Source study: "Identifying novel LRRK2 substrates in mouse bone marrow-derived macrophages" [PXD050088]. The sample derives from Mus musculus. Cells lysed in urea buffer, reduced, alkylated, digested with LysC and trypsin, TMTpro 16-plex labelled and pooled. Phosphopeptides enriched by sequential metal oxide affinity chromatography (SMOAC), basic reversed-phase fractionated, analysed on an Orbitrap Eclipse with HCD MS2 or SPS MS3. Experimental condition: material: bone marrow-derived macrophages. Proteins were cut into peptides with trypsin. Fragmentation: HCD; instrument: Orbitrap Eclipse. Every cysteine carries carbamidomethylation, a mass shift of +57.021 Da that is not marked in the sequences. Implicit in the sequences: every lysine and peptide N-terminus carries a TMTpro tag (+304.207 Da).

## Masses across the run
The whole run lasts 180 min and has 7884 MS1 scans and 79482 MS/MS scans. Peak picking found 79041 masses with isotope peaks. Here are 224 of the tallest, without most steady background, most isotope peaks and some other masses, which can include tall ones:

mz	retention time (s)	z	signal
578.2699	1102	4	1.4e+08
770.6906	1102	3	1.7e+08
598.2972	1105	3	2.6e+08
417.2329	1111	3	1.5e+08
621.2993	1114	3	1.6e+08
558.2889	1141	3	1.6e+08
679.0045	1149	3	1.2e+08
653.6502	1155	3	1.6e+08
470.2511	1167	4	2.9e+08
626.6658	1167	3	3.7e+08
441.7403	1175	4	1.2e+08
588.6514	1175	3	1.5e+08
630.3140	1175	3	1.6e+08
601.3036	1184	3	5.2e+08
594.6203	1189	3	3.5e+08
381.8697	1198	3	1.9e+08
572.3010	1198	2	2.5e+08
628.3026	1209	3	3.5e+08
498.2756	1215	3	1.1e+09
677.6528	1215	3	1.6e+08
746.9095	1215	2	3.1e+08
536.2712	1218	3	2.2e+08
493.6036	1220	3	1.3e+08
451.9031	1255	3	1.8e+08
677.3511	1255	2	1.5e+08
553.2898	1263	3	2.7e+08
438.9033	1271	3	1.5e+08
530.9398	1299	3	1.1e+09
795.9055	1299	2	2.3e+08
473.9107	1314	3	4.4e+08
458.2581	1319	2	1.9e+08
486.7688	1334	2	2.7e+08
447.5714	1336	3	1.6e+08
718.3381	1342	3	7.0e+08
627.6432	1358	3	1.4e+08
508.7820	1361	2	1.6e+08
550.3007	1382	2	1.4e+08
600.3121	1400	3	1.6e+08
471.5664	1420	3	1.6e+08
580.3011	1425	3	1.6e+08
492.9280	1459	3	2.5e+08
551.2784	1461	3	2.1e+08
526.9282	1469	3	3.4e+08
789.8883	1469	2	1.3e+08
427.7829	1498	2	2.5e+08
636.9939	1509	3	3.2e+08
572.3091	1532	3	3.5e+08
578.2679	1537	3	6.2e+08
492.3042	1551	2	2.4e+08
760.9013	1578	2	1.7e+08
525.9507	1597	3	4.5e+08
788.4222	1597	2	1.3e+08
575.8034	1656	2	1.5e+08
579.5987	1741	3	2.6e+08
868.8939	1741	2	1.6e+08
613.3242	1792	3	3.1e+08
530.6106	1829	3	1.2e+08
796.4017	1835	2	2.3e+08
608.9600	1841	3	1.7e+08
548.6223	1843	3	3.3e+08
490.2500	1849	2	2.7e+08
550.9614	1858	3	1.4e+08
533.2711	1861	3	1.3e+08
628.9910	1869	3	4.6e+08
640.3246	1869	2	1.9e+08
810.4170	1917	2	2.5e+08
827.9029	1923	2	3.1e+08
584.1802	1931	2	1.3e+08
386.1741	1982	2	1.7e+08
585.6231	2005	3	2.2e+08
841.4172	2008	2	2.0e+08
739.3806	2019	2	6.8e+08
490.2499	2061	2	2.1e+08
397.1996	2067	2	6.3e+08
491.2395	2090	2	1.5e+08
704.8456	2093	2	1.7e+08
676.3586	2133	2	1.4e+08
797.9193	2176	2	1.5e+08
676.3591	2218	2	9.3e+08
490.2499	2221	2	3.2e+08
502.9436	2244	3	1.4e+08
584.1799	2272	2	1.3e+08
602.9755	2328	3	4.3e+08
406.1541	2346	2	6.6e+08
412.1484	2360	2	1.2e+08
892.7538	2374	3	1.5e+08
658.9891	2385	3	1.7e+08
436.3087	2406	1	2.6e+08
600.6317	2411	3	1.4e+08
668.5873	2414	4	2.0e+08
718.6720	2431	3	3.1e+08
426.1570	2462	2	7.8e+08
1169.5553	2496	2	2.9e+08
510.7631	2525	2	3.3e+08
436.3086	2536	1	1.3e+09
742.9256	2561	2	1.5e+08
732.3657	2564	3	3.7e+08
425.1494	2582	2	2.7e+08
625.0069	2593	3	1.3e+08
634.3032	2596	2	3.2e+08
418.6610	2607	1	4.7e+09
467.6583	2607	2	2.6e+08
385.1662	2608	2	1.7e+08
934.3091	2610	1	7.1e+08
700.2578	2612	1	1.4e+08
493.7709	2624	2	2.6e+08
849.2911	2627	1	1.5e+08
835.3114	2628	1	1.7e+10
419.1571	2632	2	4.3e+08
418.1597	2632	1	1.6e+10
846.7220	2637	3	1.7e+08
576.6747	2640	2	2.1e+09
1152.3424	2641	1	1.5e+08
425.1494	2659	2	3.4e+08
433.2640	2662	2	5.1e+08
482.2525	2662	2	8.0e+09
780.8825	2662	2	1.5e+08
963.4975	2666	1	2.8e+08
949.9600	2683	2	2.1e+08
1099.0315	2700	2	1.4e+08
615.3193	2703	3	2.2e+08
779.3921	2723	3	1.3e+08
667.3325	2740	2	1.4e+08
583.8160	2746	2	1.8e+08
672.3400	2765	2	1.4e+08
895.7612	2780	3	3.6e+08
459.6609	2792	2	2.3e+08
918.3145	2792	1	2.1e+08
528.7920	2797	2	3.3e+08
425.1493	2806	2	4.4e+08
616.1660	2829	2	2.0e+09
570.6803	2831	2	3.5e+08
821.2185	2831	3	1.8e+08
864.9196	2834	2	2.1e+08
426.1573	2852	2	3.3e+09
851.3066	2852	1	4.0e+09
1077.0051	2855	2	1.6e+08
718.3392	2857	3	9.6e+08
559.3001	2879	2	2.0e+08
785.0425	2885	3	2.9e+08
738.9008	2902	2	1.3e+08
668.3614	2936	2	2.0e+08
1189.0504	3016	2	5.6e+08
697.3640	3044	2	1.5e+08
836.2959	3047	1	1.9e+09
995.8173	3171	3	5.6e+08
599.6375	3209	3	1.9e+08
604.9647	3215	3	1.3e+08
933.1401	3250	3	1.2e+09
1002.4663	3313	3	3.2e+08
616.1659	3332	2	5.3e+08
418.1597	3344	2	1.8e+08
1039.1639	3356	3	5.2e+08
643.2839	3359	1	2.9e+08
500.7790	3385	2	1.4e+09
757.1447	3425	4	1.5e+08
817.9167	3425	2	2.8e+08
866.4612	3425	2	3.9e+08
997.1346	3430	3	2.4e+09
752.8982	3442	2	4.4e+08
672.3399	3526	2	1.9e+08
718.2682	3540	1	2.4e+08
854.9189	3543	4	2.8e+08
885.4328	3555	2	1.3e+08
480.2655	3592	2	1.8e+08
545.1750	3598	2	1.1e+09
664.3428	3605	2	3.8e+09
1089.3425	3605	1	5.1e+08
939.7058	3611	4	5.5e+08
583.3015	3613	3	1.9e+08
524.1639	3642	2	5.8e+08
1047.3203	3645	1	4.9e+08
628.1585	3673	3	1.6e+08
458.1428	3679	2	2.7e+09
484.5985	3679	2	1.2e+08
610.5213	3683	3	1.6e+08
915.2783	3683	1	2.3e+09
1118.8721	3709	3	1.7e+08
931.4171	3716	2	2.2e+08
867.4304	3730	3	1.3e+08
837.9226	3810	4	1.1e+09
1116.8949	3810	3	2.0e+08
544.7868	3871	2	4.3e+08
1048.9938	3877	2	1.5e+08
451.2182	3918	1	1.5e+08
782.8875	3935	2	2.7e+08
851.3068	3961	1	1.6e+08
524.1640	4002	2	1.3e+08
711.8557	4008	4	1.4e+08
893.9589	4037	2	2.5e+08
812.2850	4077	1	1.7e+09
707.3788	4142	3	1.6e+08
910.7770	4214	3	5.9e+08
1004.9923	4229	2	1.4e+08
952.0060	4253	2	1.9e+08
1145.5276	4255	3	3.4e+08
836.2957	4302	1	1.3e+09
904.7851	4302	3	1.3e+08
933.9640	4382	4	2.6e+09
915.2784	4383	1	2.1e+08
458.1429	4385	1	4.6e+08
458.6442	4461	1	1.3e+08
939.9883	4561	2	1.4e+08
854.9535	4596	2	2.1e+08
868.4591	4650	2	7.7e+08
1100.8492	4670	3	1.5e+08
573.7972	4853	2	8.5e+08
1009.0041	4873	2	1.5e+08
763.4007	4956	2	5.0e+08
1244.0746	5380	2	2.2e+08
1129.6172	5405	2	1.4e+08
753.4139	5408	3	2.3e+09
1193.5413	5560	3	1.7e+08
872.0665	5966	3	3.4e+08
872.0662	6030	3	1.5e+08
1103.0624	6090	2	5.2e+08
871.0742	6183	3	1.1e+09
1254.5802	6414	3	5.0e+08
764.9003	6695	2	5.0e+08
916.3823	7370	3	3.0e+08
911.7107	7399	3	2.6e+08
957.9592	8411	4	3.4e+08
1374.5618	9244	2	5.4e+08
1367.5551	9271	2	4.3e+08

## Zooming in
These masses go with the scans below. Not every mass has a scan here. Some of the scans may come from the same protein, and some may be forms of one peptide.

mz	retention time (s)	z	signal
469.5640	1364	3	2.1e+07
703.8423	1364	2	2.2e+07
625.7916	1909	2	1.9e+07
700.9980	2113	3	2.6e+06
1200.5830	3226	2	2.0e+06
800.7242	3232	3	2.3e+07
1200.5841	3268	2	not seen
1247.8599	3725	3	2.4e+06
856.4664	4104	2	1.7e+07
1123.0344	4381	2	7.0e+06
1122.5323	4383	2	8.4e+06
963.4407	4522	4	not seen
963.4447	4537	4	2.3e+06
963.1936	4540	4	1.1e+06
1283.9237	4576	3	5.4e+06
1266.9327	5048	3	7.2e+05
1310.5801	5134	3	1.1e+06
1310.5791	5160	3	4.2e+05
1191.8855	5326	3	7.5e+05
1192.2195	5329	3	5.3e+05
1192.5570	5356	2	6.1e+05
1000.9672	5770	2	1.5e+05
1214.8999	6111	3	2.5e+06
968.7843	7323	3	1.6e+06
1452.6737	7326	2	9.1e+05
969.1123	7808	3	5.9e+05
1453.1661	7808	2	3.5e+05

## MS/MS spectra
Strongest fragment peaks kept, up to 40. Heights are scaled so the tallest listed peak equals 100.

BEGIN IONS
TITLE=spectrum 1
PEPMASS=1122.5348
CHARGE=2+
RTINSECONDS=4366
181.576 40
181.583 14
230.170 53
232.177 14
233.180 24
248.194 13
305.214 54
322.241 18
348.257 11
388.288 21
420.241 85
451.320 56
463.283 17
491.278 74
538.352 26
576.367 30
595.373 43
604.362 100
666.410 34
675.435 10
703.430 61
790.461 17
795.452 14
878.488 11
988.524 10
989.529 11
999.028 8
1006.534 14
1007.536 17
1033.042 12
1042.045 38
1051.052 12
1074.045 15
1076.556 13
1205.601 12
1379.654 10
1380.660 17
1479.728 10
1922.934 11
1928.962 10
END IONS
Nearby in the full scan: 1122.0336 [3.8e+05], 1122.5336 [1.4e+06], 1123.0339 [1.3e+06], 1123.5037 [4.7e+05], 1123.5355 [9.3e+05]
Labelled peaks: 451.320 y1 +K, 538.352 y2 +S, 595.373 y3 +G, 666.410 y4 +A, 795.452 y5 +E, 420.241 b1 +D, 491.278 b2 +A, 604.362 b3 +L, 703.430 b4 +V, 790.461 b5 +S, 1006.534 b7 +TD, 878.488 y6-64, 1007.536 y7-64, 988.524 b7-18, 463.283 a2, 576.367 a3, 675.435 a4, 305.214 cleaved tag, 989.529 b7-18 M+1
Leading candidate: DALVSTDS(ph)EM(ox)EAGSK (95%)

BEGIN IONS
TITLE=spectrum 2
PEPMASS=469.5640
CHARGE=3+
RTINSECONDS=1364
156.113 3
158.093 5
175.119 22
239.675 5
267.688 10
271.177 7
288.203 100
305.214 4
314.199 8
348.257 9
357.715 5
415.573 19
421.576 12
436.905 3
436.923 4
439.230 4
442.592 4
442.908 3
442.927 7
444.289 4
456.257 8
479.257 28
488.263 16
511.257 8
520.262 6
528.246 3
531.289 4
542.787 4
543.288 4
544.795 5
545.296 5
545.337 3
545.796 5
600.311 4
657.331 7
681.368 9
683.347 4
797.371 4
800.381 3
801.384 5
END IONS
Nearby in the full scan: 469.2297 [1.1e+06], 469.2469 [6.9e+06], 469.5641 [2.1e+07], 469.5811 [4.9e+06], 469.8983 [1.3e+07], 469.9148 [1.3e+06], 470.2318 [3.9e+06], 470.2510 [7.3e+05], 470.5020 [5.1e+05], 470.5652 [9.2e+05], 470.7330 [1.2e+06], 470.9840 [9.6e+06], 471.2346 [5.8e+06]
Labelled peaks: 175.119 y1 +R, 288.203 y2 +L, 531.289 y4 +QD, 158.093 y1-17, 271.177 y2-17, 600.311 y5-98, 545.337 b2-17, 511.257 b6-98^2+, 436.905 prec-98^3+, 305.214 cleaved tag
Leading candidate: RTM(ox)S(ph)QDLR (95%)

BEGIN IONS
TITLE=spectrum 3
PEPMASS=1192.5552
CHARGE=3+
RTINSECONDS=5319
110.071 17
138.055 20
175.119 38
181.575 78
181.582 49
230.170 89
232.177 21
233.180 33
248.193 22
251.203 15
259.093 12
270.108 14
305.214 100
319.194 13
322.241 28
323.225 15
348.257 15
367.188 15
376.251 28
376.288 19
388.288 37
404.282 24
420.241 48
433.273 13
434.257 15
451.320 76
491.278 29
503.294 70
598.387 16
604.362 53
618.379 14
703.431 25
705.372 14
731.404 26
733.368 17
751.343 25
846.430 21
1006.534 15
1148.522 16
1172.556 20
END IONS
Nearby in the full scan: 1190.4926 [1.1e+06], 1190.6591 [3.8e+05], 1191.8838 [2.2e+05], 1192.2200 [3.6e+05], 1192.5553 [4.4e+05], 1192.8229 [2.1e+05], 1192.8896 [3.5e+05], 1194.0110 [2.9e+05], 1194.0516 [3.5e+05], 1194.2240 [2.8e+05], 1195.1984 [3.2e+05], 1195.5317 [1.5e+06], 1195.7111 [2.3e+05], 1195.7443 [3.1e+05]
Labelled peaks: 175.119 y1 +R, 503.294 y4 +SLQ, 731.404 y6 +LD, 846.430 y7 +D, 420.241 b1 +D, 491.278 b2 +A, 604.362 b3 +L, 703.431 b4 +V, 1006.534 b7 +STD, 305.214 cleaved tag
Leading candidate: DALVSTDS(ph)EM(ox)EAGSKNSGEDDLDSLQR picked at isotope +2 (30%); or DALVSTDSEM(ox)EAGS(ph)KNSGEDDLDSLQR picked at isotope +2 (20%); or DALVSTDSEM(ox)EAGSKNS(ph)GEDDLDSLQR picked at isotope +2 (20%); or DALVS(ph)TDSEM(ox)EAGSKNSGEDDLDSLQR picked at isotope +2 (15%); or something else (15%)
Positional isomers that this scan does not fully resolve.

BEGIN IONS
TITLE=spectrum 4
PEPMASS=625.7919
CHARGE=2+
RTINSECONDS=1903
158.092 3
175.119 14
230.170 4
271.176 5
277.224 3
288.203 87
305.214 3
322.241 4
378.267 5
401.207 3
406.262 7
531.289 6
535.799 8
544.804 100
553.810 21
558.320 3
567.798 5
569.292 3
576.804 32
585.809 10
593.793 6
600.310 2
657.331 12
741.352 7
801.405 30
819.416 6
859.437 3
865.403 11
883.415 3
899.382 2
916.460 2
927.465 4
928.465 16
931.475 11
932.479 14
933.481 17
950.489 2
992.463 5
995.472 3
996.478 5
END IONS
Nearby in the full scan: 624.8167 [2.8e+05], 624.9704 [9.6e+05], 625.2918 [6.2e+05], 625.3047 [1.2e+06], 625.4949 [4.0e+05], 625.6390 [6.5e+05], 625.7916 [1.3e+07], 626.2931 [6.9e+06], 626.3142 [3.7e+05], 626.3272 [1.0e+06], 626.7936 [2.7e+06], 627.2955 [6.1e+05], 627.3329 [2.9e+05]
Against scan 2, this peptide measures about 156.10 Da lighter. Shared peaks include that scan's y1, y2 and y4.
Labelled peaks: 175.119 y1 +R, 288.203 y2 +L, 531.289 y4 +QD, 406.262 b1 +T, 158.092 y1-17, 271.176 y2-17, 600.310 y5-98, 865.403 b5-98, 899.382 b5-64, 378.267 a1, 576.804 prec-98^2+, 593.793 prec-64^2+, 305.214 cleaved tag
Leading candidate: TM(ox)S(ph)QDLR (99%)

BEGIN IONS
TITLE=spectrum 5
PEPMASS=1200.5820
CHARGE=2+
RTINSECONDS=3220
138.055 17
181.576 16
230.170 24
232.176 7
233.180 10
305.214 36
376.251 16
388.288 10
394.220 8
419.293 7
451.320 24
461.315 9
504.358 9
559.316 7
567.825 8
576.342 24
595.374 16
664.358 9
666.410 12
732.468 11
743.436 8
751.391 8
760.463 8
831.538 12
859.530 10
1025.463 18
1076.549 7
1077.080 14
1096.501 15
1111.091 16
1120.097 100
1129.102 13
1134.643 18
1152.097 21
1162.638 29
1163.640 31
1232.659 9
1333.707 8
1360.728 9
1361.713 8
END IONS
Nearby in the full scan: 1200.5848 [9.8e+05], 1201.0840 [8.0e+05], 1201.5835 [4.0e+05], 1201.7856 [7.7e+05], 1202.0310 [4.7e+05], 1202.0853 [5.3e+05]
Compared with scan 1, this peptide measures about 156.09 Da heavier. The peaks in common include that scan's y1, y3 and y4. Shifted by that mass: that scan's b1 to 576.342 (b2 here), b3 to 760.463 (b4 here), b4 to 859.530 (b5 here), b7 to 1162.638 (b8 here).
Labelled peaks: 451.320 y1 +K, 595.374 y3 +GS, 666.410 y4 +A, 461.315 b1 +R, 576.342 b2 +D, 760.463 b4 +AL, 859.530 b5 +V, 1162.638 b8 +STD, 559.316 b2-17, 743.436 b4-17, 732.468 a4, 831.538 a5, 1134.643 a8, 305.214 cleaved tag, 1163.640 b8 M+1
Leading candidate: RDALVSTDS(ph)EM(ox)EAGSK (95%)

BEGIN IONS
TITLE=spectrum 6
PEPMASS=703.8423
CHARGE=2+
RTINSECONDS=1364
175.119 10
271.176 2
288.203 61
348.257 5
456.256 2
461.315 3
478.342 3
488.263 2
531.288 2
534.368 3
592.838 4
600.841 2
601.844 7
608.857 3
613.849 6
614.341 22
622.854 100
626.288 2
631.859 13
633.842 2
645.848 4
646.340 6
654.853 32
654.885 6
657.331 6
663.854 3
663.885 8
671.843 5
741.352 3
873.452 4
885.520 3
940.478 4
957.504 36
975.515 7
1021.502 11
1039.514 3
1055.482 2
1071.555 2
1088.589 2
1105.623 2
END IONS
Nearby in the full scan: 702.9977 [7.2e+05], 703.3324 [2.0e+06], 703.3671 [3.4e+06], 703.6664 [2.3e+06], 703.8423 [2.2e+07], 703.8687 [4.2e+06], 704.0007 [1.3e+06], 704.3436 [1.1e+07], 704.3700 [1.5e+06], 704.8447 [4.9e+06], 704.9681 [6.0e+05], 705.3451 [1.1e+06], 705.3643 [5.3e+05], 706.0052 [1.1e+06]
Same neutral mass as scan 2, in a different charge state and at about the same time. Recurring here: that scan's y1, y2 and y4.
Labelled peaks: 175.119 y1 +R, 288.203 y2 +L, 531.288 y4 +QD, 461.315 b1 +R, 271.176 y2-17, 1021.502 b6-98, 1055.482 b6-64, 534.368 a2, 654.853 prec-98^2+, 671.843 prec-64^2+
Leading candidate: RTM(ox)S(ph)QDLR (60%); or RT(ph)M(ox)SQDLR (40%)
Positional isomers that this scan does not fully resolve.

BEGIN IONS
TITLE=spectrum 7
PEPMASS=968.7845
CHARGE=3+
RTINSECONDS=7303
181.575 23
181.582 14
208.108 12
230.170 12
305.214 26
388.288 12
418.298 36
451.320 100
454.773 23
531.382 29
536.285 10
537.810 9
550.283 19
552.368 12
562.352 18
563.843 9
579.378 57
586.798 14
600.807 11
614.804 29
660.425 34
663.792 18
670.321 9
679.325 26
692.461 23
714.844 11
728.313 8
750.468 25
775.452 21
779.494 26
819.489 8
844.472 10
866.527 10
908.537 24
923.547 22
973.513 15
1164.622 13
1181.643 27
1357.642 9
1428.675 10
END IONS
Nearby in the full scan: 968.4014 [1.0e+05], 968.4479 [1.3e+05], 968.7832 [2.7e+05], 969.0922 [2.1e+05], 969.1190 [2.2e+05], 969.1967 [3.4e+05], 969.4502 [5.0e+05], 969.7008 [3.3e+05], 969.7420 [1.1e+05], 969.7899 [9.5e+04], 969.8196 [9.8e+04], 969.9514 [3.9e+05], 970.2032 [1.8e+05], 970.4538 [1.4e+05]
Labelled peaks: 451.320 y1 +K, 579.378 y2 +Q, 692.461 y3 +L, 779.494 y4 +S, 866.527 y5 +S, 923.547 y6 +G, 1181.643 y9 +GSN, 418.298 b1 +L, 531.382 b2 +L, 660.425 b3 +E, 775.452 b4 +D, 562.352 y2-17, 1164.622 y9-17, 844.472 b5-98, 973.513 b6-98, 305.214 cleaved tag
Leading candidate: LLEDS(ph)ES(ph)GEEAVGSNGSSLQK (99%)

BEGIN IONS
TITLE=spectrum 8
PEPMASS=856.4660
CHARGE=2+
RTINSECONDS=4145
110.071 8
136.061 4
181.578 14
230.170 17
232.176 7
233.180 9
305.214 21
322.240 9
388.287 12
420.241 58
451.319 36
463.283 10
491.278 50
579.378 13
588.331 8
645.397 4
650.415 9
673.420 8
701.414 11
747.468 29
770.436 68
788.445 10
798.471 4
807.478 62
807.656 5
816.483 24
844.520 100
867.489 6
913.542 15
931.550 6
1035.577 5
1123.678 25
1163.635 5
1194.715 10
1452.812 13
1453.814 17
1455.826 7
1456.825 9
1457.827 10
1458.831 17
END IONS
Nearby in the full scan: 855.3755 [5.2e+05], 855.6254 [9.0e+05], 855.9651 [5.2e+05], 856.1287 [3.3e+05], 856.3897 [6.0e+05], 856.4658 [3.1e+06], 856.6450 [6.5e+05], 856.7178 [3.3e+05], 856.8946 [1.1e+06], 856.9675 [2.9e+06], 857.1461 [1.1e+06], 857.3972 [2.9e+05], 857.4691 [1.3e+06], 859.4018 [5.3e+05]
Labelled peaks: 451.319 y1 +K, 579.378 y2 +Q, 650.415 y3 +A, 747.468 y4 +P, 844.520 y5 +P, 420.241 b1 +D, 491.278 b2 +A, 588.331 b3 +P, 701.414 b4 +I, 913.542 y6-98, 1123.678 y8-98, 1194.715 y9-98, 770.436 b5-98, 867.489 b6-98, 1035.577 b8-98, 1163.635 b9-98, 463.283 a2, 673.420 a4, 807.478 prec-98^2+, 305.214 cleaved tag
Leading candidate: DAPIS(ph)PPAQK (99%)

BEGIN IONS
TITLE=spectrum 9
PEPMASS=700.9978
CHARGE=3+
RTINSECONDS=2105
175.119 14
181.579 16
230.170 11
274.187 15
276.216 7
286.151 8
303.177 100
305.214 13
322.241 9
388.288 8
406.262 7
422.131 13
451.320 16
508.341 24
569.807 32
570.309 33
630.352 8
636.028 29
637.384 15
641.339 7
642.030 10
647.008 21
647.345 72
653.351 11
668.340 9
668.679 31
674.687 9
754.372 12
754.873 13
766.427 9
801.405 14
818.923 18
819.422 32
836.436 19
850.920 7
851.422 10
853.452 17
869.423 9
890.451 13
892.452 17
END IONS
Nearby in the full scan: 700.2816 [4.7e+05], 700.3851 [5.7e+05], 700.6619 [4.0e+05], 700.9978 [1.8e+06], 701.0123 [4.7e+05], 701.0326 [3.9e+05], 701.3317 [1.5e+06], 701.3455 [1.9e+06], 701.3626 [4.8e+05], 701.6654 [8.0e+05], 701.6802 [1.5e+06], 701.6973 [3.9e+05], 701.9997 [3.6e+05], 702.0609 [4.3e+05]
Labelled peaks: 175.119 y1 +R, 303.177 y2 +Q, 869.423 y7, 569.807 y9^2+ +LR, 406.262 b1 +T, 286.151 y2-17, 850.920 b12-98^2+, 668.340 prec-98^3+, 305.214 cleaved tag, 570.309 y9^2+ M+1, 851.422 b12-98^2+ M+1
Leading candidate: TM(ox)S(ph)QDLRHLSNDQR (85%); or something else (15%)

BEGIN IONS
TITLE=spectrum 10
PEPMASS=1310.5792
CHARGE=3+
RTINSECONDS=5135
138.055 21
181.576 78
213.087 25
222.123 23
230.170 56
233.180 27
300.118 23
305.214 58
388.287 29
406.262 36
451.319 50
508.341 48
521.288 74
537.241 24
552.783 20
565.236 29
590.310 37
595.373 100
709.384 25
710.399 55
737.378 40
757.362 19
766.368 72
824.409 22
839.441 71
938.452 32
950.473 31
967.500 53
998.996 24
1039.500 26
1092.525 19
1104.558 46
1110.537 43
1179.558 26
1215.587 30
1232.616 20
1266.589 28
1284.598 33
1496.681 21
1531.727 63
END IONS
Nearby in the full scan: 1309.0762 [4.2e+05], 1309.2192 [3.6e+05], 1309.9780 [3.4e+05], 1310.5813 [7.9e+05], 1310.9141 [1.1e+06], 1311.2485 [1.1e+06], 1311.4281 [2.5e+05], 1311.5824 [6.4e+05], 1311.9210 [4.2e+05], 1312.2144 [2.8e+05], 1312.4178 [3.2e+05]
Labelled peaks: 451.319 y1 +K, 508.341 y2 +G, 595.373 y3 +S, 710.399 y4 +D, 839.441 y5 +E, 967.500 y6 +Q, 1104.558 y7 +H, 552.783 y7^2+, 1232.616 y8 +Q, 1531.727 y11 +PSD, 766.368 y11^2+, 950.473 y15^2+, 998.996 y16^2+ +P, 406.262 b1 +T, 521.288 b2 +D, 1215.587 y8-17, 757.362 y11-18^2+, 590.310 b3-98, 737.378 b4-98, 824.409 b5-98, 938.452 b6-98, 1039.500 b7-98, 1110.537 b8-98, 1284.598 b10-98, 1496.681 b12-98, 213.087 internal PD, 300.118 internal SPD, 565.236 internal PSDQH, 305.214 cleaved tag
Leading candidate: TDS(ph)FSNTASSPDATS(ph)PTGPLPSDQHQEDSGK (60%); or TDSFS(ph)NTASSPDATS(ph)PTGPLPSDQHQEDSGK (15%); or TDS(ph)FSNTASSPDAT(ph)SPTGPLPSDQHQEDSGK (5%); or something else (20%)
Positional isomers that this scan does not fully resolve.

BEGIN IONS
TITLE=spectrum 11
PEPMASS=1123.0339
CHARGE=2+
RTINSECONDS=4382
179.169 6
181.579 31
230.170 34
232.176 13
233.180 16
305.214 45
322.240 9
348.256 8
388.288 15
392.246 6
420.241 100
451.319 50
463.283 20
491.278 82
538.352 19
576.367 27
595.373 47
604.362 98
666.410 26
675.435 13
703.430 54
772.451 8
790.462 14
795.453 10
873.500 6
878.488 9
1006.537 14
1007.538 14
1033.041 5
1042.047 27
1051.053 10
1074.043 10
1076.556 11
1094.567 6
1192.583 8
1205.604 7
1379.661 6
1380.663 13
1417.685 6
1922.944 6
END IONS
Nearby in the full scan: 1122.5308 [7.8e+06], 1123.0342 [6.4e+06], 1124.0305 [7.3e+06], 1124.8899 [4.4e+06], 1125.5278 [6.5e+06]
Labelled peaks: 451.319 y1 +K, 538.352 y2 +S, 595.373 y3 +G, 666.410 y4 +A, 795.453 y5 +E, 420.241 b1 +D, 491.278 b2 +A, 604.362 b3 +L, 703.430 b4 +V, 790.462 b5 +S, 1006.537 b7 +TD, 878.488 y6-64, 1007.538 y7-64, 772.451 b5-18, 873.500 b6-18, 392.246 a1, 463.283 a2, 576.367 a3, 675.435 a4, 305.214 cleaved tag
Leading candidate: DALVSTDS(ph)EM(ox)EAGSK picked at isotope +1 (98%)

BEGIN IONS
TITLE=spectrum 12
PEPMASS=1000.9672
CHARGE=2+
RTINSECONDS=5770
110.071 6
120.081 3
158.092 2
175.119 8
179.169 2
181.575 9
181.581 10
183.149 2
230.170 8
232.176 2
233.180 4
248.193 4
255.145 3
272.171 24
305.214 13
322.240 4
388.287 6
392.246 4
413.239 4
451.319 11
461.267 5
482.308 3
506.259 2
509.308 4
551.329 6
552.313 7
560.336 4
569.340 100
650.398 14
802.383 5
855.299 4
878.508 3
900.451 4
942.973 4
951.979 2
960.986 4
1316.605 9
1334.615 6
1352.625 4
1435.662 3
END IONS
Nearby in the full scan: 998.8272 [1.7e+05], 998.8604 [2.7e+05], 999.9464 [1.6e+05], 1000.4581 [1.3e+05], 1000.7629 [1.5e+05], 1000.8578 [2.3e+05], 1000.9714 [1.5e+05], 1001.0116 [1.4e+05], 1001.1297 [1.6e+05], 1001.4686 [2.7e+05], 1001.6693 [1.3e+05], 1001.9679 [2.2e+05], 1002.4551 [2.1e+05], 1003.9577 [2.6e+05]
Labelled peaks: 175.119 y1 +R, 569.340 y5, 392.246 b1 +S, 158.092 y1-17, 551.329 y5-18, 552.313 y5-17, 461.267 b2-98, 560.336 b3-98, 1334.615 b10-98, 951.979 prec-98^2+, 305.214 cleaved tag
Leading candidate: SS(ph)VGWDATEDPPLSR (70%); or SSVGWDAT(ph)EDPPLSR (15%); or something else (15%)
Positional isomers that this scan does not fully resolve.

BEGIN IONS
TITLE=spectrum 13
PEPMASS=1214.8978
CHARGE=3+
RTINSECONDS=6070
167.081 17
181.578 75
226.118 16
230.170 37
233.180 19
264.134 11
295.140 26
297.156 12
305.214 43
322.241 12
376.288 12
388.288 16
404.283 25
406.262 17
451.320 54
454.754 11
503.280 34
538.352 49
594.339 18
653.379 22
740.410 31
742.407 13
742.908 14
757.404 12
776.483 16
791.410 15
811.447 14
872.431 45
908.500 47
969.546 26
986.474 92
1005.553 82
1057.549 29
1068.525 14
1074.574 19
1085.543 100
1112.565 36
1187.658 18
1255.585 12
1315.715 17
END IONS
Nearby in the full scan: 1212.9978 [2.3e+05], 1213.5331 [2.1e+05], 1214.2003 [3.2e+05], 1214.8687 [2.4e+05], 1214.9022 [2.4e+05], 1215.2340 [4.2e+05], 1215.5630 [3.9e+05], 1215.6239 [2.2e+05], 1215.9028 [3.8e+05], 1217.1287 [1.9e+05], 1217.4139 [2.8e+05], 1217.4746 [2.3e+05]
Labelled peaks: 451.320 y1 +K, 538.352 y2 +S, 653.379 y3 +D, 740.410 y4 +S, 811.447 y5 +A, 908.500 y6 +P, 454.754 y6^2+, 1005.553 y7 +P, 503.280 y7^2+, 406.262 b1 +T, 594.339 b3 +ST, 757.404 b4 +Y, 872.431 b5 +D, 986.474 b6 +N, 1085.543 b7 +V, 1074.574 y8-98, 1187.658 y9-98, 1315.715 y11-98, 742.407 y13-98^2+, 1068.525 b7-17, 1057.549 a7, 226.118 internal PQ, 297.156 internal PAGA, 305.214 cleaved tag, 742.908 y13-98^2+ M+1
Leading candidate: TSTYDNVPTS(ph)PQSQGNPAGALS(ph)PPASDSK (80%); or TSTYDNVPT(ph)SPQSQGNPAGALS(ph)PPASDSK (10%); or TSTYDNVPTSPQS(ph)QGNPAGALS(ph)PPASDSK (10%)
Positional isomers that this scan does not fully resolve.

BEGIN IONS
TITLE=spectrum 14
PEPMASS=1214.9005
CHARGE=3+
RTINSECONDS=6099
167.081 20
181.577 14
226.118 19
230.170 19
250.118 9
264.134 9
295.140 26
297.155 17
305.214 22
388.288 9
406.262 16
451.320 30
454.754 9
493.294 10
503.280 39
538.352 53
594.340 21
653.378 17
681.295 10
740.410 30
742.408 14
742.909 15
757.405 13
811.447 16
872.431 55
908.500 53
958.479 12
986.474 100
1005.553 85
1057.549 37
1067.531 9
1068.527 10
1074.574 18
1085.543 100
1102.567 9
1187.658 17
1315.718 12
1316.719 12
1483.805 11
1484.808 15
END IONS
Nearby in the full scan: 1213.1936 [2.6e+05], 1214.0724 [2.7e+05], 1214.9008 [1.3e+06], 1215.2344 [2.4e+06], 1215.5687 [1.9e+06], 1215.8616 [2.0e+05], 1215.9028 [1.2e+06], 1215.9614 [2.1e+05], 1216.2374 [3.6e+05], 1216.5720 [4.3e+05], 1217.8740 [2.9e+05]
Labelled peaks: 451.320 y1 +K, 538.352 y2 +S, 653.378 y3 +D, 740.410 y4 +S, 811.447 y5 +A, 908.500 y6 +P, 454.754 y6^2+, 1005.553 y7 +P, 503.280 y7^2+, 406.262 b1 +T, 493.294 b2 +S, 594.340 b3 +T, 757.405 b4 +Y, 872.431 b5 +D, 986.474 b6 +N, 1085.543 b7 +V, 1074.574 y8-98, 1187.658 y9-98, 1315.718 y11-98, 1483.805 y13-98, 742.408 y13-98^2+, 1067.531 b7-18, 958.479 a6, 1057.549 a7, 226.118 internal PQ, 297.155 internal PAGA, 305.214 cleaved tag, 742.909 y13-98^2+ M+1, 1068.527 b7-18 M+1, 1316.719 y11-98 M+1, 1484.808 y13-98 M+1
Leading candidate: TSTYDNVPTS(ph)PQSQGNPAGALS(ph)PPASDSK (75%); or TSTYDNVPT(ph)SPQSQGNPAGALS(ph)PPASDSK (10%); or TSTYDNVPTSPQS(ph)QGNPAGALS(ph)PPASDSK (10%)
Positional isomers that this scan does not fully resolve.

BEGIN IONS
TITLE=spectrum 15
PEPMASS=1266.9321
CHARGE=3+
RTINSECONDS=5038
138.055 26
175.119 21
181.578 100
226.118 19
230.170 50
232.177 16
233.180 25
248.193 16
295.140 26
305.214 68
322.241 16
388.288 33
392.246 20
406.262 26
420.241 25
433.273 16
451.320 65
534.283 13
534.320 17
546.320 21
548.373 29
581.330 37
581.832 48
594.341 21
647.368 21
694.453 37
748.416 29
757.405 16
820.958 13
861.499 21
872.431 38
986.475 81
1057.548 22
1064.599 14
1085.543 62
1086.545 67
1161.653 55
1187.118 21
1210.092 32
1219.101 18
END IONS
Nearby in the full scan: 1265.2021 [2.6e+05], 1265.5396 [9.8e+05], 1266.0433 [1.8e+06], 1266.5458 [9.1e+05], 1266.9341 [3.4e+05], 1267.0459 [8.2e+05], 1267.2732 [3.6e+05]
Labelled peaks: 175.119 y1 +R, 694.453 y3 +SK, 1064.599 y7, 1161.653 y8 +P, 581.330 y8^2+, 406.262 b1 +T, 594.341 b3 +ST, 757.405 b4 +Y, 872.431 b5 +D, 986.475 b6 +N, 1085.543 b7 +V, 1057.548 a7, 226.118 internal PAG, 305.214 cleaved tag, 581.832 y8^2+ M+1, 1086.545 b7 M+1
Leading candidate: TSTYDNVPTS(ph)PQSQGNPAGALS(ph)PPASDSKR (55%); or TSTYDNVPTSPQS(ph)QGNPAGALS(ph)PPASDSKR (10%); or TSTYDNVPTS(ph)PQS(ph)QGNPAGALSPPASDSKR (10%); or TSTYDNVPT(ph)SPQSQGNPAGALS(ph)PPASDSKR (5%); or something else (20%)
Positional isomers that this scan does not fully resolve.

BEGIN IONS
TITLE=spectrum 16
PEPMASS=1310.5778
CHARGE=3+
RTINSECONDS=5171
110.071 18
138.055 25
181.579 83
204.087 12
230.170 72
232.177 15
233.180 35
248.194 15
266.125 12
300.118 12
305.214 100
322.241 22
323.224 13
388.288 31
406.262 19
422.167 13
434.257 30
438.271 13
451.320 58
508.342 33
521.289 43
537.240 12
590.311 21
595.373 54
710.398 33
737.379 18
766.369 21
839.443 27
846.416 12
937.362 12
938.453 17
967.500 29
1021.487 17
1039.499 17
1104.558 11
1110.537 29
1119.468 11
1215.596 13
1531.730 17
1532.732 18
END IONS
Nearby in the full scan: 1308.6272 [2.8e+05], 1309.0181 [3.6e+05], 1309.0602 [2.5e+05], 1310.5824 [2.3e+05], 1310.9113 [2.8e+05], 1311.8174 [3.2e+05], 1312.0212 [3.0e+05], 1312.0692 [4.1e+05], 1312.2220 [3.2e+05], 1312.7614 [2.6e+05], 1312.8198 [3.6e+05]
Labelled peaks: 451.320 y1 +K, 508.342 y2 +G, 595.373 y3 +S, 710.398 y4 +D, 839.443 y5 +E, 967.500 y6 +Q, 1104.558 y7 +H, 1531.730 y11, 766.369 y11^2+, 406.262 b1 +T, 521.289 b2 +D, 1215.596 y8-17, 590.311 b3-98, 737.379 b4-98, 938.453 b6-98, 1039.499 b7-98, 1119.468 b7-18, 1110.537 b8-98, 266.125 internal QH, 300.118 internal PSD, 110.071 imm H, 305.214 cleaved tag, 1532.732 y11 M+1
Leading candidate: TDS(ph)FSNTASS(ph)PDATSPTGPLPSDQHQEDSGK (35%); or TDS(ph)FSNTASSPDATS(ph)PTGPLPSDQHQEDSGK (25%); or TDSFS(ph)NTASS(ph)PDATSPTGPLPSDQHQEDSGK (10%); or TDS(ph)FSNTAS(ph)SPDATSPTGPLPSDQHQEDSGK (5%); or something else (25%)
Positional isomers that this scan does not fully resolve.

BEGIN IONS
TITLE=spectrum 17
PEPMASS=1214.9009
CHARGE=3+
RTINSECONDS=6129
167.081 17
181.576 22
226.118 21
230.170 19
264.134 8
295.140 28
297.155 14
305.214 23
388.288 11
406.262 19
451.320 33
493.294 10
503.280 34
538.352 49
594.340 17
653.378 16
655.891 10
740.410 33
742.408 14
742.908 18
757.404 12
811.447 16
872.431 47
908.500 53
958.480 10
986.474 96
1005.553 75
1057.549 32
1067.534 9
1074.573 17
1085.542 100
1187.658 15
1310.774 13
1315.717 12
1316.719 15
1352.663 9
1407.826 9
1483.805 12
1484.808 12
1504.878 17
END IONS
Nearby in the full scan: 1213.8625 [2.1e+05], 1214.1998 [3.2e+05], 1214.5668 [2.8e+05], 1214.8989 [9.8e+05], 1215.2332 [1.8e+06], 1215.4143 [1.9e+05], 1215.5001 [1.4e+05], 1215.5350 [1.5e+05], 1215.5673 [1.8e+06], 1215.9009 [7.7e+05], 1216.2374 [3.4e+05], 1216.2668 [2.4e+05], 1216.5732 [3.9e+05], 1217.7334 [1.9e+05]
Labelled peaks: 451.320 y1 +K, 538.352 y2 +S, 653.378 y3 +D, 740.410 y4 +S, 811.447 y5 +A, 908.500 y6 +P, 1005.553 y7 +P, 503.280 y7^2+, 406.262 b1 +T, 493.294 b2 +S, 594.340 b3 +T, 757.404 b4 +Y, 872.431 b5 +D, 986.474 b6 +N, 1085.542 b7 +V, 1074.573 y8-98, 1187.658 y9-98, 1315.717 y11-98, 1483.805 y13-98, 742.408 y13-98^2+, 1067.534 b7-18, 1352.663 b10-98, 958.480 a6, 1057.549 a7, 226.118 internal PQ, 297.155 internal PAGA, 305.214 cleaved tag, 742.908 y13-98^2+ M+1, 1316.719 y11-98 M+1, 1484.808 y13-98 M+1
Leading candidate: TSTYDNVPTS(ph)PQSQGNPAGALS(ph)PPASDSK (75%); or TSTYDNVPT(ph)SPQSQGNPAGALS(ph)PPASDSK (15%); or TSTYDNVPTSPQS(ph)QGNPAGALS(ph)PPASDSK (10%)
Positional isomers that this scan does not fully resolve.

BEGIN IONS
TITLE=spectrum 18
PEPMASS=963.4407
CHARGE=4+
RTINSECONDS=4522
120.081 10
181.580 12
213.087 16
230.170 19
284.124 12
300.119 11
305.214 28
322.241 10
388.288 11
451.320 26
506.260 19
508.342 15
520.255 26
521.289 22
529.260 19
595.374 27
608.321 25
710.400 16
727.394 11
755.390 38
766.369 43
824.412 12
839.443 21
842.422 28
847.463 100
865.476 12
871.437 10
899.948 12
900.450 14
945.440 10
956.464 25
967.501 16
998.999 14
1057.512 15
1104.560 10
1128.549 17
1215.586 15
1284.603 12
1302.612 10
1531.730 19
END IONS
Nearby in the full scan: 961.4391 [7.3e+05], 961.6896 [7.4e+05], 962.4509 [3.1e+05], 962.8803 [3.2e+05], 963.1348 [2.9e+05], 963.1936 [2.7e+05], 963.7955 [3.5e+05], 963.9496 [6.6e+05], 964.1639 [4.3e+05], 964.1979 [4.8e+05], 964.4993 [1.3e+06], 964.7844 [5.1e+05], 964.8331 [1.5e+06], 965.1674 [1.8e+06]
Labelled peaks: 451.320 y1 +K, 508.342 y2 +G, 595.374 y3 +S, 710.400 y4 +D, 839.443 y5 +E, 967.501 y6 +Q, 1104.560 y7 +H, 1531.730 y11, 766.369 y11^2+, 871.437 y13^2+ +PL, 899.948 y14^2+ +G, 998.999 y16^2+ +PT, 521.289 b2 +TD, 608.321 b3 +S, 755.390 b4 +F, 842.422 b5 +S, 956.464 b6 +N, 1057.512 b7 +T, 1128.549 b8 +A, 1215.586 b9 +S, 1302.612 b10 +S, 824.412 b5-18, 1284.603 b10-18, 727.394 a4, 213.087 internal PD, 284.124 internal PDA, 300.119 internal SPD, 120.081 imm F, 305.214 cleaved tag, 900.450 y14^2+ M+1
Leading candidate: TDSFSNTASSPDATS(ph)PTGPLPSDQHQEDSGK picked at isotope +1 (85%); or TDSFSNTASSPDAT(ph)SPTGPLPSDQHQEDSGK picked at isotope +1 (10%)
Positional isomers that this scan does not fully resolve.

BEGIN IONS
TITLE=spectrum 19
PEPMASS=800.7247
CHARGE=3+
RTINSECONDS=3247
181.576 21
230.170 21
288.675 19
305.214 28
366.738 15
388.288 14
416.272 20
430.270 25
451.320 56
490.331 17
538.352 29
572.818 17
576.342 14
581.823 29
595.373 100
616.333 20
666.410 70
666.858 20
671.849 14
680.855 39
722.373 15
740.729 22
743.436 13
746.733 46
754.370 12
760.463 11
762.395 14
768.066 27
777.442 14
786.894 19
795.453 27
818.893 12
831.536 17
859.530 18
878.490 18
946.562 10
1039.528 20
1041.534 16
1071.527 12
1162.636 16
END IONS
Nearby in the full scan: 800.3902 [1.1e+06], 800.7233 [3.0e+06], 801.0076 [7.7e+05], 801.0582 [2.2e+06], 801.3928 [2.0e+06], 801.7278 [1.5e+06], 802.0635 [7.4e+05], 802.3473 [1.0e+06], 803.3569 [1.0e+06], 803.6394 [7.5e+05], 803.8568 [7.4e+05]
Same neutral mass as scan 5, at another charge and at about the same time. Shared peaks include scan 5's b2, b4, b5, b8, y1, y3 and y4.
Labelled peaks: 451.320 y1 +K, 538.352 y2 +S, 595.373 y3 +G, 666.410 y4 +A, 795.453 y5 +E, 1071.527 y7 +EM(ox), 576.342 b2 +RD, 288.675 b2^2+, 760.463 b4 +AL, 859.530 b5 +V, 430.270 b5^2+, 946.562 b6 +S, 1162.636 b8 +TD, 581.823 b8^2+, 777.442 y5-18, 878.490 y6-64, 743.436 b4-17, 572.818 b8-18^2+, 616.333 b9-98^2+, 680.855 b10-98^2+, 754.370 b11-98^2+, 818.893 b12-98^2+, 831.536 a5, 768.066 prec-98^3+, 305.214 cleaved tag
Leading candidate: RDALVSTDS(ph)EM(ox)EAGSK (98%)

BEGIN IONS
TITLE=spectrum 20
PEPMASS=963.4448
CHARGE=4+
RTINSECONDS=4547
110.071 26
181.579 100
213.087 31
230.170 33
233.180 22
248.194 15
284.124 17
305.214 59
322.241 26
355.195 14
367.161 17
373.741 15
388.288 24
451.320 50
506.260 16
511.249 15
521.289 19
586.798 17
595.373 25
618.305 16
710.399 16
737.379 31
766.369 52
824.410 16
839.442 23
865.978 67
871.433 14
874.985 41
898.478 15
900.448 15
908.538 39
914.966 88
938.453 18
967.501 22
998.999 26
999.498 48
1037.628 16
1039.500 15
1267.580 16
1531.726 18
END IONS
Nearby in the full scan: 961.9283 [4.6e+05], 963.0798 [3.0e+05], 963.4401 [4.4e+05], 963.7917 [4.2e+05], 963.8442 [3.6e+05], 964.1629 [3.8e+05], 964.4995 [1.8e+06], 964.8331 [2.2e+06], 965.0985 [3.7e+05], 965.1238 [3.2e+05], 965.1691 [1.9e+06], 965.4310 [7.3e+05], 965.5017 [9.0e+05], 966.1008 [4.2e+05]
Labelled peaks: 451.320 y1 +K, 595.373 y3 +SG, 710.399 y4 +D, 839.442 y5 +E, 967.501 y6 +Q, 1531.726 y11, 766.369 y11^2+, 511.249 y11^3+, 871.433 y13^2+ +PL, 998.999 y16^2+ +PTG, 521.289 b2 +TD, 737.379 b4-98, 824.410 b5-98, 938.453 b6-98, 1039.500 b7-98, 284.124 internal PDA, 110.071 imm H, 305.214 cleaved tag, 999.498 y16^2+ M+1
Leading candidate: TDS(ph)FSNTASSPDATSPTGPLPSDQHQEDSGK picked at isotope +1 (40%); or TDSFS(ph)NTASSPDATSPTGPLPSDQHQEDSGK picked at isotope +1 (30%); or TDSFSNTASS(ph)PDATSPTGPLPSDQHQEDSGK picked at isotope +1 (5%); or something else (25%)
Positional isomers that this scan does not fully resolve.

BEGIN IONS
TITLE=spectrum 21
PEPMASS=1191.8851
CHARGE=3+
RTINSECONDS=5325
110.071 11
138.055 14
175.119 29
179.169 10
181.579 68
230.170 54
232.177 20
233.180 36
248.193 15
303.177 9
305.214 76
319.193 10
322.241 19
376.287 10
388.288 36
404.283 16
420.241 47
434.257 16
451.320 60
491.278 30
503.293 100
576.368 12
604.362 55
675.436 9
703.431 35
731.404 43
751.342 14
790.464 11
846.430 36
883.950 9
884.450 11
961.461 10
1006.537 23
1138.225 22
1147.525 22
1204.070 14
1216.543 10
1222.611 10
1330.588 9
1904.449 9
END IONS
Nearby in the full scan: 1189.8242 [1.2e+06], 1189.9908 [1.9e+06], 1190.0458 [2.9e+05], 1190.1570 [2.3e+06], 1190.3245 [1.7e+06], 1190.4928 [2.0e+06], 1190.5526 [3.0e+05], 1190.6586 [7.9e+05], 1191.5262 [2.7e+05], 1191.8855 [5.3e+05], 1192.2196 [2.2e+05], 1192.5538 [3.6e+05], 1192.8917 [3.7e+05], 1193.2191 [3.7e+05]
Against scan 1, the neutral mass is about 1329.58 Da heavier. Shared peaks include that scan's b1, b2, b3, b4, b5 and b7.
Labelled peaks: 175.119 y1 +R, 303.177 y2 +Q, 503.293 y4 +SL, 731.404 y6 +LD, 846.430 y7 +D, 961.461 y8 +D, 1147.525 y10 +GE, 420.241 b1 +D, 491.278 b2 +A, 604.362 b3 +L, 703.431 b4 +V, 790.464 b5 +S, 1006.537 b7 +TD, 1222.611 b9 +SE, 1216.543 y11-98, 1330.588 y12-98, 576.368 a3, 675.436 a4, 305.214 cleaved tag
Leading candidate: DALVSTDSEM(ox)EAGSKNS(ph)GEDDLDSLQR (90%); or DALVSTDSEM(ox)EAGS(ph)KNSGEDDLDSLQR (5%)
Positional isomers that this scan does not fully resolve.

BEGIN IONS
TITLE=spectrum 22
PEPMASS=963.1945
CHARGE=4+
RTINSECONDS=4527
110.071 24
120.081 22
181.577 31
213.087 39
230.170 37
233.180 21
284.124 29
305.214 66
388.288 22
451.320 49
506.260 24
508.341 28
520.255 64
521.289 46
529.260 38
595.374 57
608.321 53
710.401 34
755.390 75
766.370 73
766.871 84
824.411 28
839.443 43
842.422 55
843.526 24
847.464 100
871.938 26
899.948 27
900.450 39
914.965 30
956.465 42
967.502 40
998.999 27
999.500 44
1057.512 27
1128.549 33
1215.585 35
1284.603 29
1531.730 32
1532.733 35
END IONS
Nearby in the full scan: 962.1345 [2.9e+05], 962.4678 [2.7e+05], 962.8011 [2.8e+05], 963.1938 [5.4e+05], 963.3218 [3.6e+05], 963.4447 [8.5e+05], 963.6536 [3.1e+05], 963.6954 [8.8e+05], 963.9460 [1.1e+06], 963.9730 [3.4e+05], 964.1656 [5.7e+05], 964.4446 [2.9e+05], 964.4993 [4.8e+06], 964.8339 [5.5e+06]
Labelled peaks: 451.320 y1 +K, 508.341 y2 +G, 595.374 y3 +S, 710.401 y4 +D, 839.443 y5 +E, 967.502 y6 +Q, 1531.730 y11, 766.370 y11^2+, 899.948 y14^2+ +GPL, 998.999 y16^2+ +PT, 521.289 b2 +TD, 608.321 b3 +S, 755.390 b4 +F, 842.422 b5 +S, 956.465 b6 +N, 1057.512 b7 +T, 1128.549 b8 +A, 1215.585 b9 +S, 824.411 b5-18, 1284.603 b10-98, 213.087 internal PD, 284.124 internal PDA, 110.071 imm H, 120.081 imm F, 305.214 cleaved tag, 766.871 y11^2+ M+1, 900.450 y14^2+ M+1, 999.500 y16^2+ M+1, 1532.733 y11 M+1
Leading candidate: TDSFSNTASS(ph)PDATSPTGPLPSDQHQEDSGK (45%); or TDSFSNTASSPDATS(ph)PTGPLPSDQHQEDSGK (40%); or TDSFSNTAS(ph)SPDATSPTGPLPSDQHQEDSGK (5%)
Positional isomers that this scan does not fully resolve.

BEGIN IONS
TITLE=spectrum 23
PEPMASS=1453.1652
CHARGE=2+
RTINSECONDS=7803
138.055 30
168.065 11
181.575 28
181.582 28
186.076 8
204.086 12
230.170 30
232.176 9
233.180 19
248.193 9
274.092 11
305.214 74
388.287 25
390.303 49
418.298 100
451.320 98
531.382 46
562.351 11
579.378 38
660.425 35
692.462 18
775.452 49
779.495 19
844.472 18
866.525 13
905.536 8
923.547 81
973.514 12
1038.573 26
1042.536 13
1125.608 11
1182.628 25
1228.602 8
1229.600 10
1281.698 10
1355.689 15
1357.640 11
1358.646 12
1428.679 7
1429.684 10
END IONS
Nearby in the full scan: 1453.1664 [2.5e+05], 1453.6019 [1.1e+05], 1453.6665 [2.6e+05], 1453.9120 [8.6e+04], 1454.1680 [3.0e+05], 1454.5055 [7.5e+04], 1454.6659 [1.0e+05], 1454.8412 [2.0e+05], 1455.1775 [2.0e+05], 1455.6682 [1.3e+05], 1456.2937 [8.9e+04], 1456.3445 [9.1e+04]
Relative to scan 7, the neutral mass is about 0.98 Da heavier. Shared peaks include that scan's b3, b4, y1, y2, y3, y4, y5 and y6.
Labelled peaks: 451.320 y1 +K, 579.378 y2 +Q, 692.462 y3 +L, 779.495 y4 +S, 866.525 y5 +S, 923.547 y6 +G, 1038.573 y7 +N(deam), 418.298 b1 +L, 531.382 b2 +L, 660.425 b3 +E, 775.452 b4 +D, 562.351 y2-17, 905.536 y6-18, 844.472 b5-18, 973.514 b6-18, 390.303 a1, 305.214 cleaved tag
Leading candidate: LLEDSES(ph)GEEAVGS(ph)N(deam)GSSLQK (90%)

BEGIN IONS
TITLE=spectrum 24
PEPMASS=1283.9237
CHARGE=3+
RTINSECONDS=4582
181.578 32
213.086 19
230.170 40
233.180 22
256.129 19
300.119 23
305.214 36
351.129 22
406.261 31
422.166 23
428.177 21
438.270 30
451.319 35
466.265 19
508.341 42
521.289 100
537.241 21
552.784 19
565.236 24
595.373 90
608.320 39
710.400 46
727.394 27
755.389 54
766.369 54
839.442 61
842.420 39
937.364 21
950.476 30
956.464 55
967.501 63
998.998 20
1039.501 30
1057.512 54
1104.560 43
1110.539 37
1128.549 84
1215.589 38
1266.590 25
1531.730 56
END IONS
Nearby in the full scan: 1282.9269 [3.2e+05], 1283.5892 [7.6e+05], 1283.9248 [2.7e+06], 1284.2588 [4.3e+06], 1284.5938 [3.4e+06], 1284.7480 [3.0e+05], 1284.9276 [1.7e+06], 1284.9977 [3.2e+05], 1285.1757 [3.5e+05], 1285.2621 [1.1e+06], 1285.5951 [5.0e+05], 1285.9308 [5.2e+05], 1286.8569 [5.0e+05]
Labelled peaks: 451.319 y1 +K, 508.341 y2 +G, 595.373 y3 +S, 710.400 y4 +D, 839.442 y5 +E, 967.501 y6 +Q, 1104.560 y7 +H, 552.784 y7^2+, 1531.730 y11, 766.369 y11^2+, 950.476 y15^2+, 998.998 y16^2+ +P, 406.261 b1 +T, 521.289 b2 +D, 608.320 b3 +S, 755.389 b4 +F, 842.420 b5 +S, 956.464 b6 +N, 1057.512 b7 +T, 1128.549 b8 +A, 1215.589 b9 +S, 1039.501 b7-18, 1110.539 b8-18, 727.394 a4, 213.086 internal PD, 256.129 internal PTG, 300.119 internal SPD, 428.177 internal PSDQ, 466.265 internal PTGPL, 565.236 internal PSDQH, 305.214 cleaved tag
Leading candidate: TDSFSNTASSPDATS(ph)PTGPLPSDQHQEDSGK (50%); or TDSFSNTASS(ph)PDATSPTGPLPSDQHQEDSGK (35%); or TDSFSNTASSPDAT(ph)SPTGPLPSDQHQEDSGK (5%)
Positional isomers that this scan does not fully resolve.

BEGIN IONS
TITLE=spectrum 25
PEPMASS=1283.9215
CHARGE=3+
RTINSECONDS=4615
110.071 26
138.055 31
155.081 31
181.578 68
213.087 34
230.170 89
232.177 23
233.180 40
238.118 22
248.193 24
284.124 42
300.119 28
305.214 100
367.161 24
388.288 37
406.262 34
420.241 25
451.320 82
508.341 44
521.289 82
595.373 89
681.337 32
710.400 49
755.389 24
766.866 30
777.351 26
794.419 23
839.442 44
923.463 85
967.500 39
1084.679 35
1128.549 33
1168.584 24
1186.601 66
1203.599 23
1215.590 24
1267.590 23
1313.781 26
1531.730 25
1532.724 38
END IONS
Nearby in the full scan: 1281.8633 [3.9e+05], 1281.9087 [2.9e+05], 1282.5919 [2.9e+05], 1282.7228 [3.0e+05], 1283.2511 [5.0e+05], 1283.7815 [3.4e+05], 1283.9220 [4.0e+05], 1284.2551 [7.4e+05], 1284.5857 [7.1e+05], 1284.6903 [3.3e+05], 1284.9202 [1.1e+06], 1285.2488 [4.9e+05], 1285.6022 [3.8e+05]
Labelled peaks: 451.320 y1 +K, 508.341 y2 +G, 595.373 y3 +S, 710.400 y4 +D, 839.442 y5 +E, 967.500 y6 +Q, 1531.730 y11, 406.262 b1 +T, 521.289 b2 +D, 755.389 b4 +SF, 1128.549 b8, 1215.590 b9 +S, 284.124 internal PDA, 300.119 internal PSD, 110.071 imm H, 305.214 cleaved tag, 1532.724 y11 M+1
Leading candidate: TDSFSNTASS(ph)PDATSPTGPLPSDQHQEDSGK (25%); or TDSFSNTASSPDATS(ph)PTGPLPSDQHQEDSGK (20%); or TDSFS(ph)NTASSPDATSPTGPLPSDQHQEDSGK (20%); or TDSFSNTAS(ph)SPDATSPTGPLPSDQHQEDSGK (10%); or something else (25%)
Positional isomers that this scan does not fully resolve.

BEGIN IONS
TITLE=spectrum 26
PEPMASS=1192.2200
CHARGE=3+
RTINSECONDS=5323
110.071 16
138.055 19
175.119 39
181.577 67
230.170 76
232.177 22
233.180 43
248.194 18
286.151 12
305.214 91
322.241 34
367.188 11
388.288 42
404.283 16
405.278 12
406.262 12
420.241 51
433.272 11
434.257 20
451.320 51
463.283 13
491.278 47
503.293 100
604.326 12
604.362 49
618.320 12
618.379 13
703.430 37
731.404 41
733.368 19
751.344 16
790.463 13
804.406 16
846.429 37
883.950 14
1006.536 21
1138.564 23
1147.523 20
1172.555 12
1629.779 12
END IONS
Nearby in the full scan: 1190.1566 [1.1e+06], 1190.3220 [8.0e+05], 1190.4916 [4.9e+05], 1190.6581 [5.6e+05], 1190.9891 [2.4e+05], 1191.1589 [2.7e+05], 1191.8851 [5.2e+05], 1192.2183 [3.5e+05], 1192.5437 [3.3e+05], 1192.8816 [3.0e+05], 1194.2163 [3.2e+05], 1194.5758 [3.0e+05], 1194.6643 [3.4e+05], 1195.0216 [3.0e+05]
Labelled peaks: 175.119 y1 +R, 503.293 y4 +SLQ, 618.320 y5 +D, 731.404 y6 +L, 846.429 y7 +D, 1147.523 y10 +GED, 420.241 b1 +D, 491.278 b2 +A, 604.362 b3 +L, 703.430 b4 +V, 790.463 b5 +S, 1006.536 b7 +TD, 286.151 y2-17, 463.283 a2, 305.214 cleaved tag
Leading candidate: DALVSTDS(ph)EM(ox)EAGSKNSGEDDLDSLQR picked at isotope +1 (45%); or DALVSTDSEM(ox)EAGSKNS(ph)GEDDLDSLQR picked at isotope +1 (25%); or DALVSTDSEM(ox)EAGS(ph)KNSGEDDLDSLQR picked at isotope +1 (20%); or something else (10%)
Positional isomers that this scan does not fully resolve.

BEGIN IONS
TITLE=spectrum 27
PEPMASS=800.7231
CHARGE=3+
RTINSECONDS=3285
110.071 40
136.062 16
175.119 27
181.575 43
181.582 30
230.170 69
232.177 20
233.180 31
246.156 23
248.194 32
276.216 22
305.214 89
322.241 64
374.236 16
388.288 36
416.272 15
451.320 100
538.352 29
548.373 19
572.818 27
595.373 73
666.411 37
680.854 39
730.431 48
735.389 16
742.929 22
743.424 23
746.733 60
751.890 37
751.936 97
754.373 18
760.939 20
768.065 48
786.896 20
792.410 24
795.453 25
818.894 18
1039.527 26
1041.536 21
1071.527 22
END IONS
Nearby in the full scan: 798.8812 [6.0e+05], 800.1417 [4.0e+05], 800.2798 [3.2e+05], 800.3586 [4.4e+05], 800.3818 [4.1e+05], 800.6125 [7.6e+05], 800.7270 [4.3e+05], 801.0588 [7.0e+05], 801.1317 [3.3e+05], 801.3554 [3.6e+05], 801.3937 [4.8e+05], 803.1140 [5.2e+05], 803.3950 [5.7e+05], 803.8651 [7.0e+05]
Same neutral mass as scan 5, in a different charge state. A modification may sit on another residue here, which would move the fragments between the two sites. The peaks in common include scan 5's y1, y3 and y4.
Labelled peaks: 451.320 y1 +K, 538.352 y2 +S, 595.373 y3 +G, 666.411 y4 +A, 795.453 y5 +E, 1071.527 y7 +EM(ox), 572.818 b8-98^2+, 680.854 b10-98^2+, 754.373 b11-98^2+, 818.894 b12-98^2+, 768.065 prec-98^3+, 305.214 cleaved tag
Leading candidate: RDALVS(ph)TDSEM(ox)EAGSK (55%); or RDALVST(ph)DSEM(ox)EAGSK (35%); or RDALVSTDS(ph)EM(ox)EAGSK (5%)
Positional isomers that this scan does not fully resolve.

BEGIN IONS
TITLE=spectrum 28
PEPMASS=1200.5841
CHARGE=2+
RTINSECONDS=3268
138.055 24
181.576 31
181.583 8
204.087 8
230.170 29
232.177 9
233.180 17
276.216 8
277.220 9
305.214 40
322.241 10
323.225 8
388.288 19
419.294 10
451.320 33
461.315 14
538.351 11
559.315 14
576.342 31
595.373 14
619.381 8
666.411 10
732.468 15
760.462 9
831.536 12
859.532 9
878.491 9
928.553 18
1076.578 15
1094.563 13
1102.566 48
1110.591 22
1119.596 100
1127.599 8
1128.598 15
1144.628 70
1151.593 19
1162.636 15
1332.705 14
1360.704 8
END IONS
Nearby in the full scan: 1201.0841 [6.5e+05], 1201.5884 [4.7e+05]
The same neutral mass as scan 19, in a different charge state and at about the same time. Shared peaks include scan 19's b2, b4, b5, b8, y1, y2, y3 and y4.
Labelled peaks: 451.320 y1 +K, 538.351 y2 +S, 595.373 y3 +G, 666.411 y4 +A, 461.315 b1 +R, 576.342 b2 +D, 760.462 b4 +AL, 859.532 b5 +V, 1162.636 b8 +STD, 878.491 y6-64, 559.315 b2-17, 928.553 b6-18, 1144.628 b8-18, 1360.704 b10-98, 619.381 a3, 732.468 a4, 831.536 a5, 1151.593 prec-98^2+, 305.214 cleaved tag
Leading candidate: RDALVSTDS(ph)EM(ox)EAGSK (80%); or RDALVS(ph)TDSEM(ox)EAGSK (15%)
Positional isomers that this scan does not fully resolve.

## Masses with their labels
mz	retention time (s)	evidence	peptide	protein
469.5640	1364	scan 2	RTM(ox)S(ph)QDLR	Arhgap25
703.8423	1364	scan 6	RTM(ox)S(ph)QDLR (site uncertain)	Arhgap25
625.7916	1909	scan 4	TM(ox)S(ph)QDLR	Arhgap25
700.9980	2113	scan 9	TM(ox)S(ph)QDLRHLSNDQR	Arhgap25
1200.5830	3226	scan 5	RDALVSTDS(ph)EM(ox)EAGSK	Arhgap25
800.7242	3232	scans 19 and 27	RDALVSTDS(ph)EM(ox)EAGSK	Arhgap25
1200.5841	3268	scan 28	RDALVSTDS(ph)EM(ox)EAGSK (site uncertain)	Arhgap25
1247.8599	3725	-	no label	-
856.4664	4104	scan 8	DAPIS(ph)PPAQK	Arhgap25
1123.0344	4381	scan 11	DALVSTDS(ph)EM(ox)EAGSK picked at isotope +1	Arhgap25
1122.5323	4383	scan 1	DALVSTDS(ph)EM(ox)EAGSK	Arhgap25
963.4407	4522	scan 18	TDSFSNTASSPDATS(ph)PTGPLPSDQHQEDSGK picked at isotope +1 (site uncertain)	Arhgap25
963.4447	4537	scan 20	TDS(ph)FSNTASSPDATSPTGPLPSDQHQEDSGK picked at isotope +1 (only a guess)	Arhgap25, if the peptide is right
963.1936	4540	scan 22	TDSFSNTASS(ph)PDATSPTGPLPSDQHQEDSGK (site uncertain)	Arhgap25
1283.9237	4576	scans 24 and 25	TDSFSNTASSPDATS(ph)PTGPLPSDQHQEDSGK (site uncertain)	Arhgap25
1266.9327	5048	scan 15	TSTYDNVPTS(ph)PQSQGNPAGALS(ph)PPASDSKR (site uncertain)	Arhgap25
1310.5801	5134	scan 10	TDS(ph)FSNTASSPDATS(ph)PTGPLPSDQHQEDSGK (uncertain)	Arhgap25, if the peptide is right
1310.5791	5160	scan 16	TDS(ph)FSNTASS(ph)PDATSPTGPLPSDQHQEDSGK (only a guess)	Arhgap25, if the peptide is right
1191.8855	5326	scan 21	DALVSTDSEM(ox)EAGSKNS(ph)GEDDLDSLQR (site uncertain)	Arhgap25
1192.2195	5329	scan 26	DALVSTDS(ph)EM(ox)EAGSKNSGEDDLDSLQR picked at isotope +1 (site uncertain)	Arhgap25
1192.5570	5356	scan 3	DALVSTDS(ph)EM(ox)EAGSKNSGEDDLDSLQR picked at isotope +2 (site uncertain)	Arhgap25
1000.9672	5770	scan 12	SS(ph)VGWDATEDPPLSR (site uncertain)	Arhgap25
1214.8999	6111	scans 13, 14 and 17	TSTYDNVPTS(ph)PQSQGNPAGALS(ph)PPASDSK (site uncertain)	Arhgap25
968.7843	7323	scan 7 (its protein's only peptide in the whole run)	LLEDS(ph)ES(ph)GEEAVGSNGSSLQK	Dhx16 (rests on one peptide)
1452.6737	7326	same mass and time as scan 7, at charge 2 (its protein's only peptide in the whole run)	LLEDS(ph)ES(ph)GEEAVGSNGSSLQK	Dhx16 (rests on one peptide)
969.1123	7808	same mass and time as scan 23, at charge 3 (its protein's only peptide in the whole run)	LLEDSES(ph)GEEAVGS(ph)N(deam)GSSLQK	Dhx16 (rests on one peptide)
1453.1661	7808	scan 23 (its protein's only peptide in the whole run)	LLEDSES(ph)GEEAVGS(ph)N(deam)GSSLQK	Dhx16 (rests on one peptide)

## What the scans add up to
- Scans 1, 2, 3, 4, 5, 6, 8, 9, 11, 12, 13, 14, 15, 17, 18, 19, 21, 22, 24, 26, 27 and 28: 11 peptides of Rho GTPase-activating protein 25 (Arhgap25, Q8BYW1). These scans cover residues 359-368, 379-424 and 485-556 of its 648 residues. Scans 10, 16, 20 and 25 may belong here too.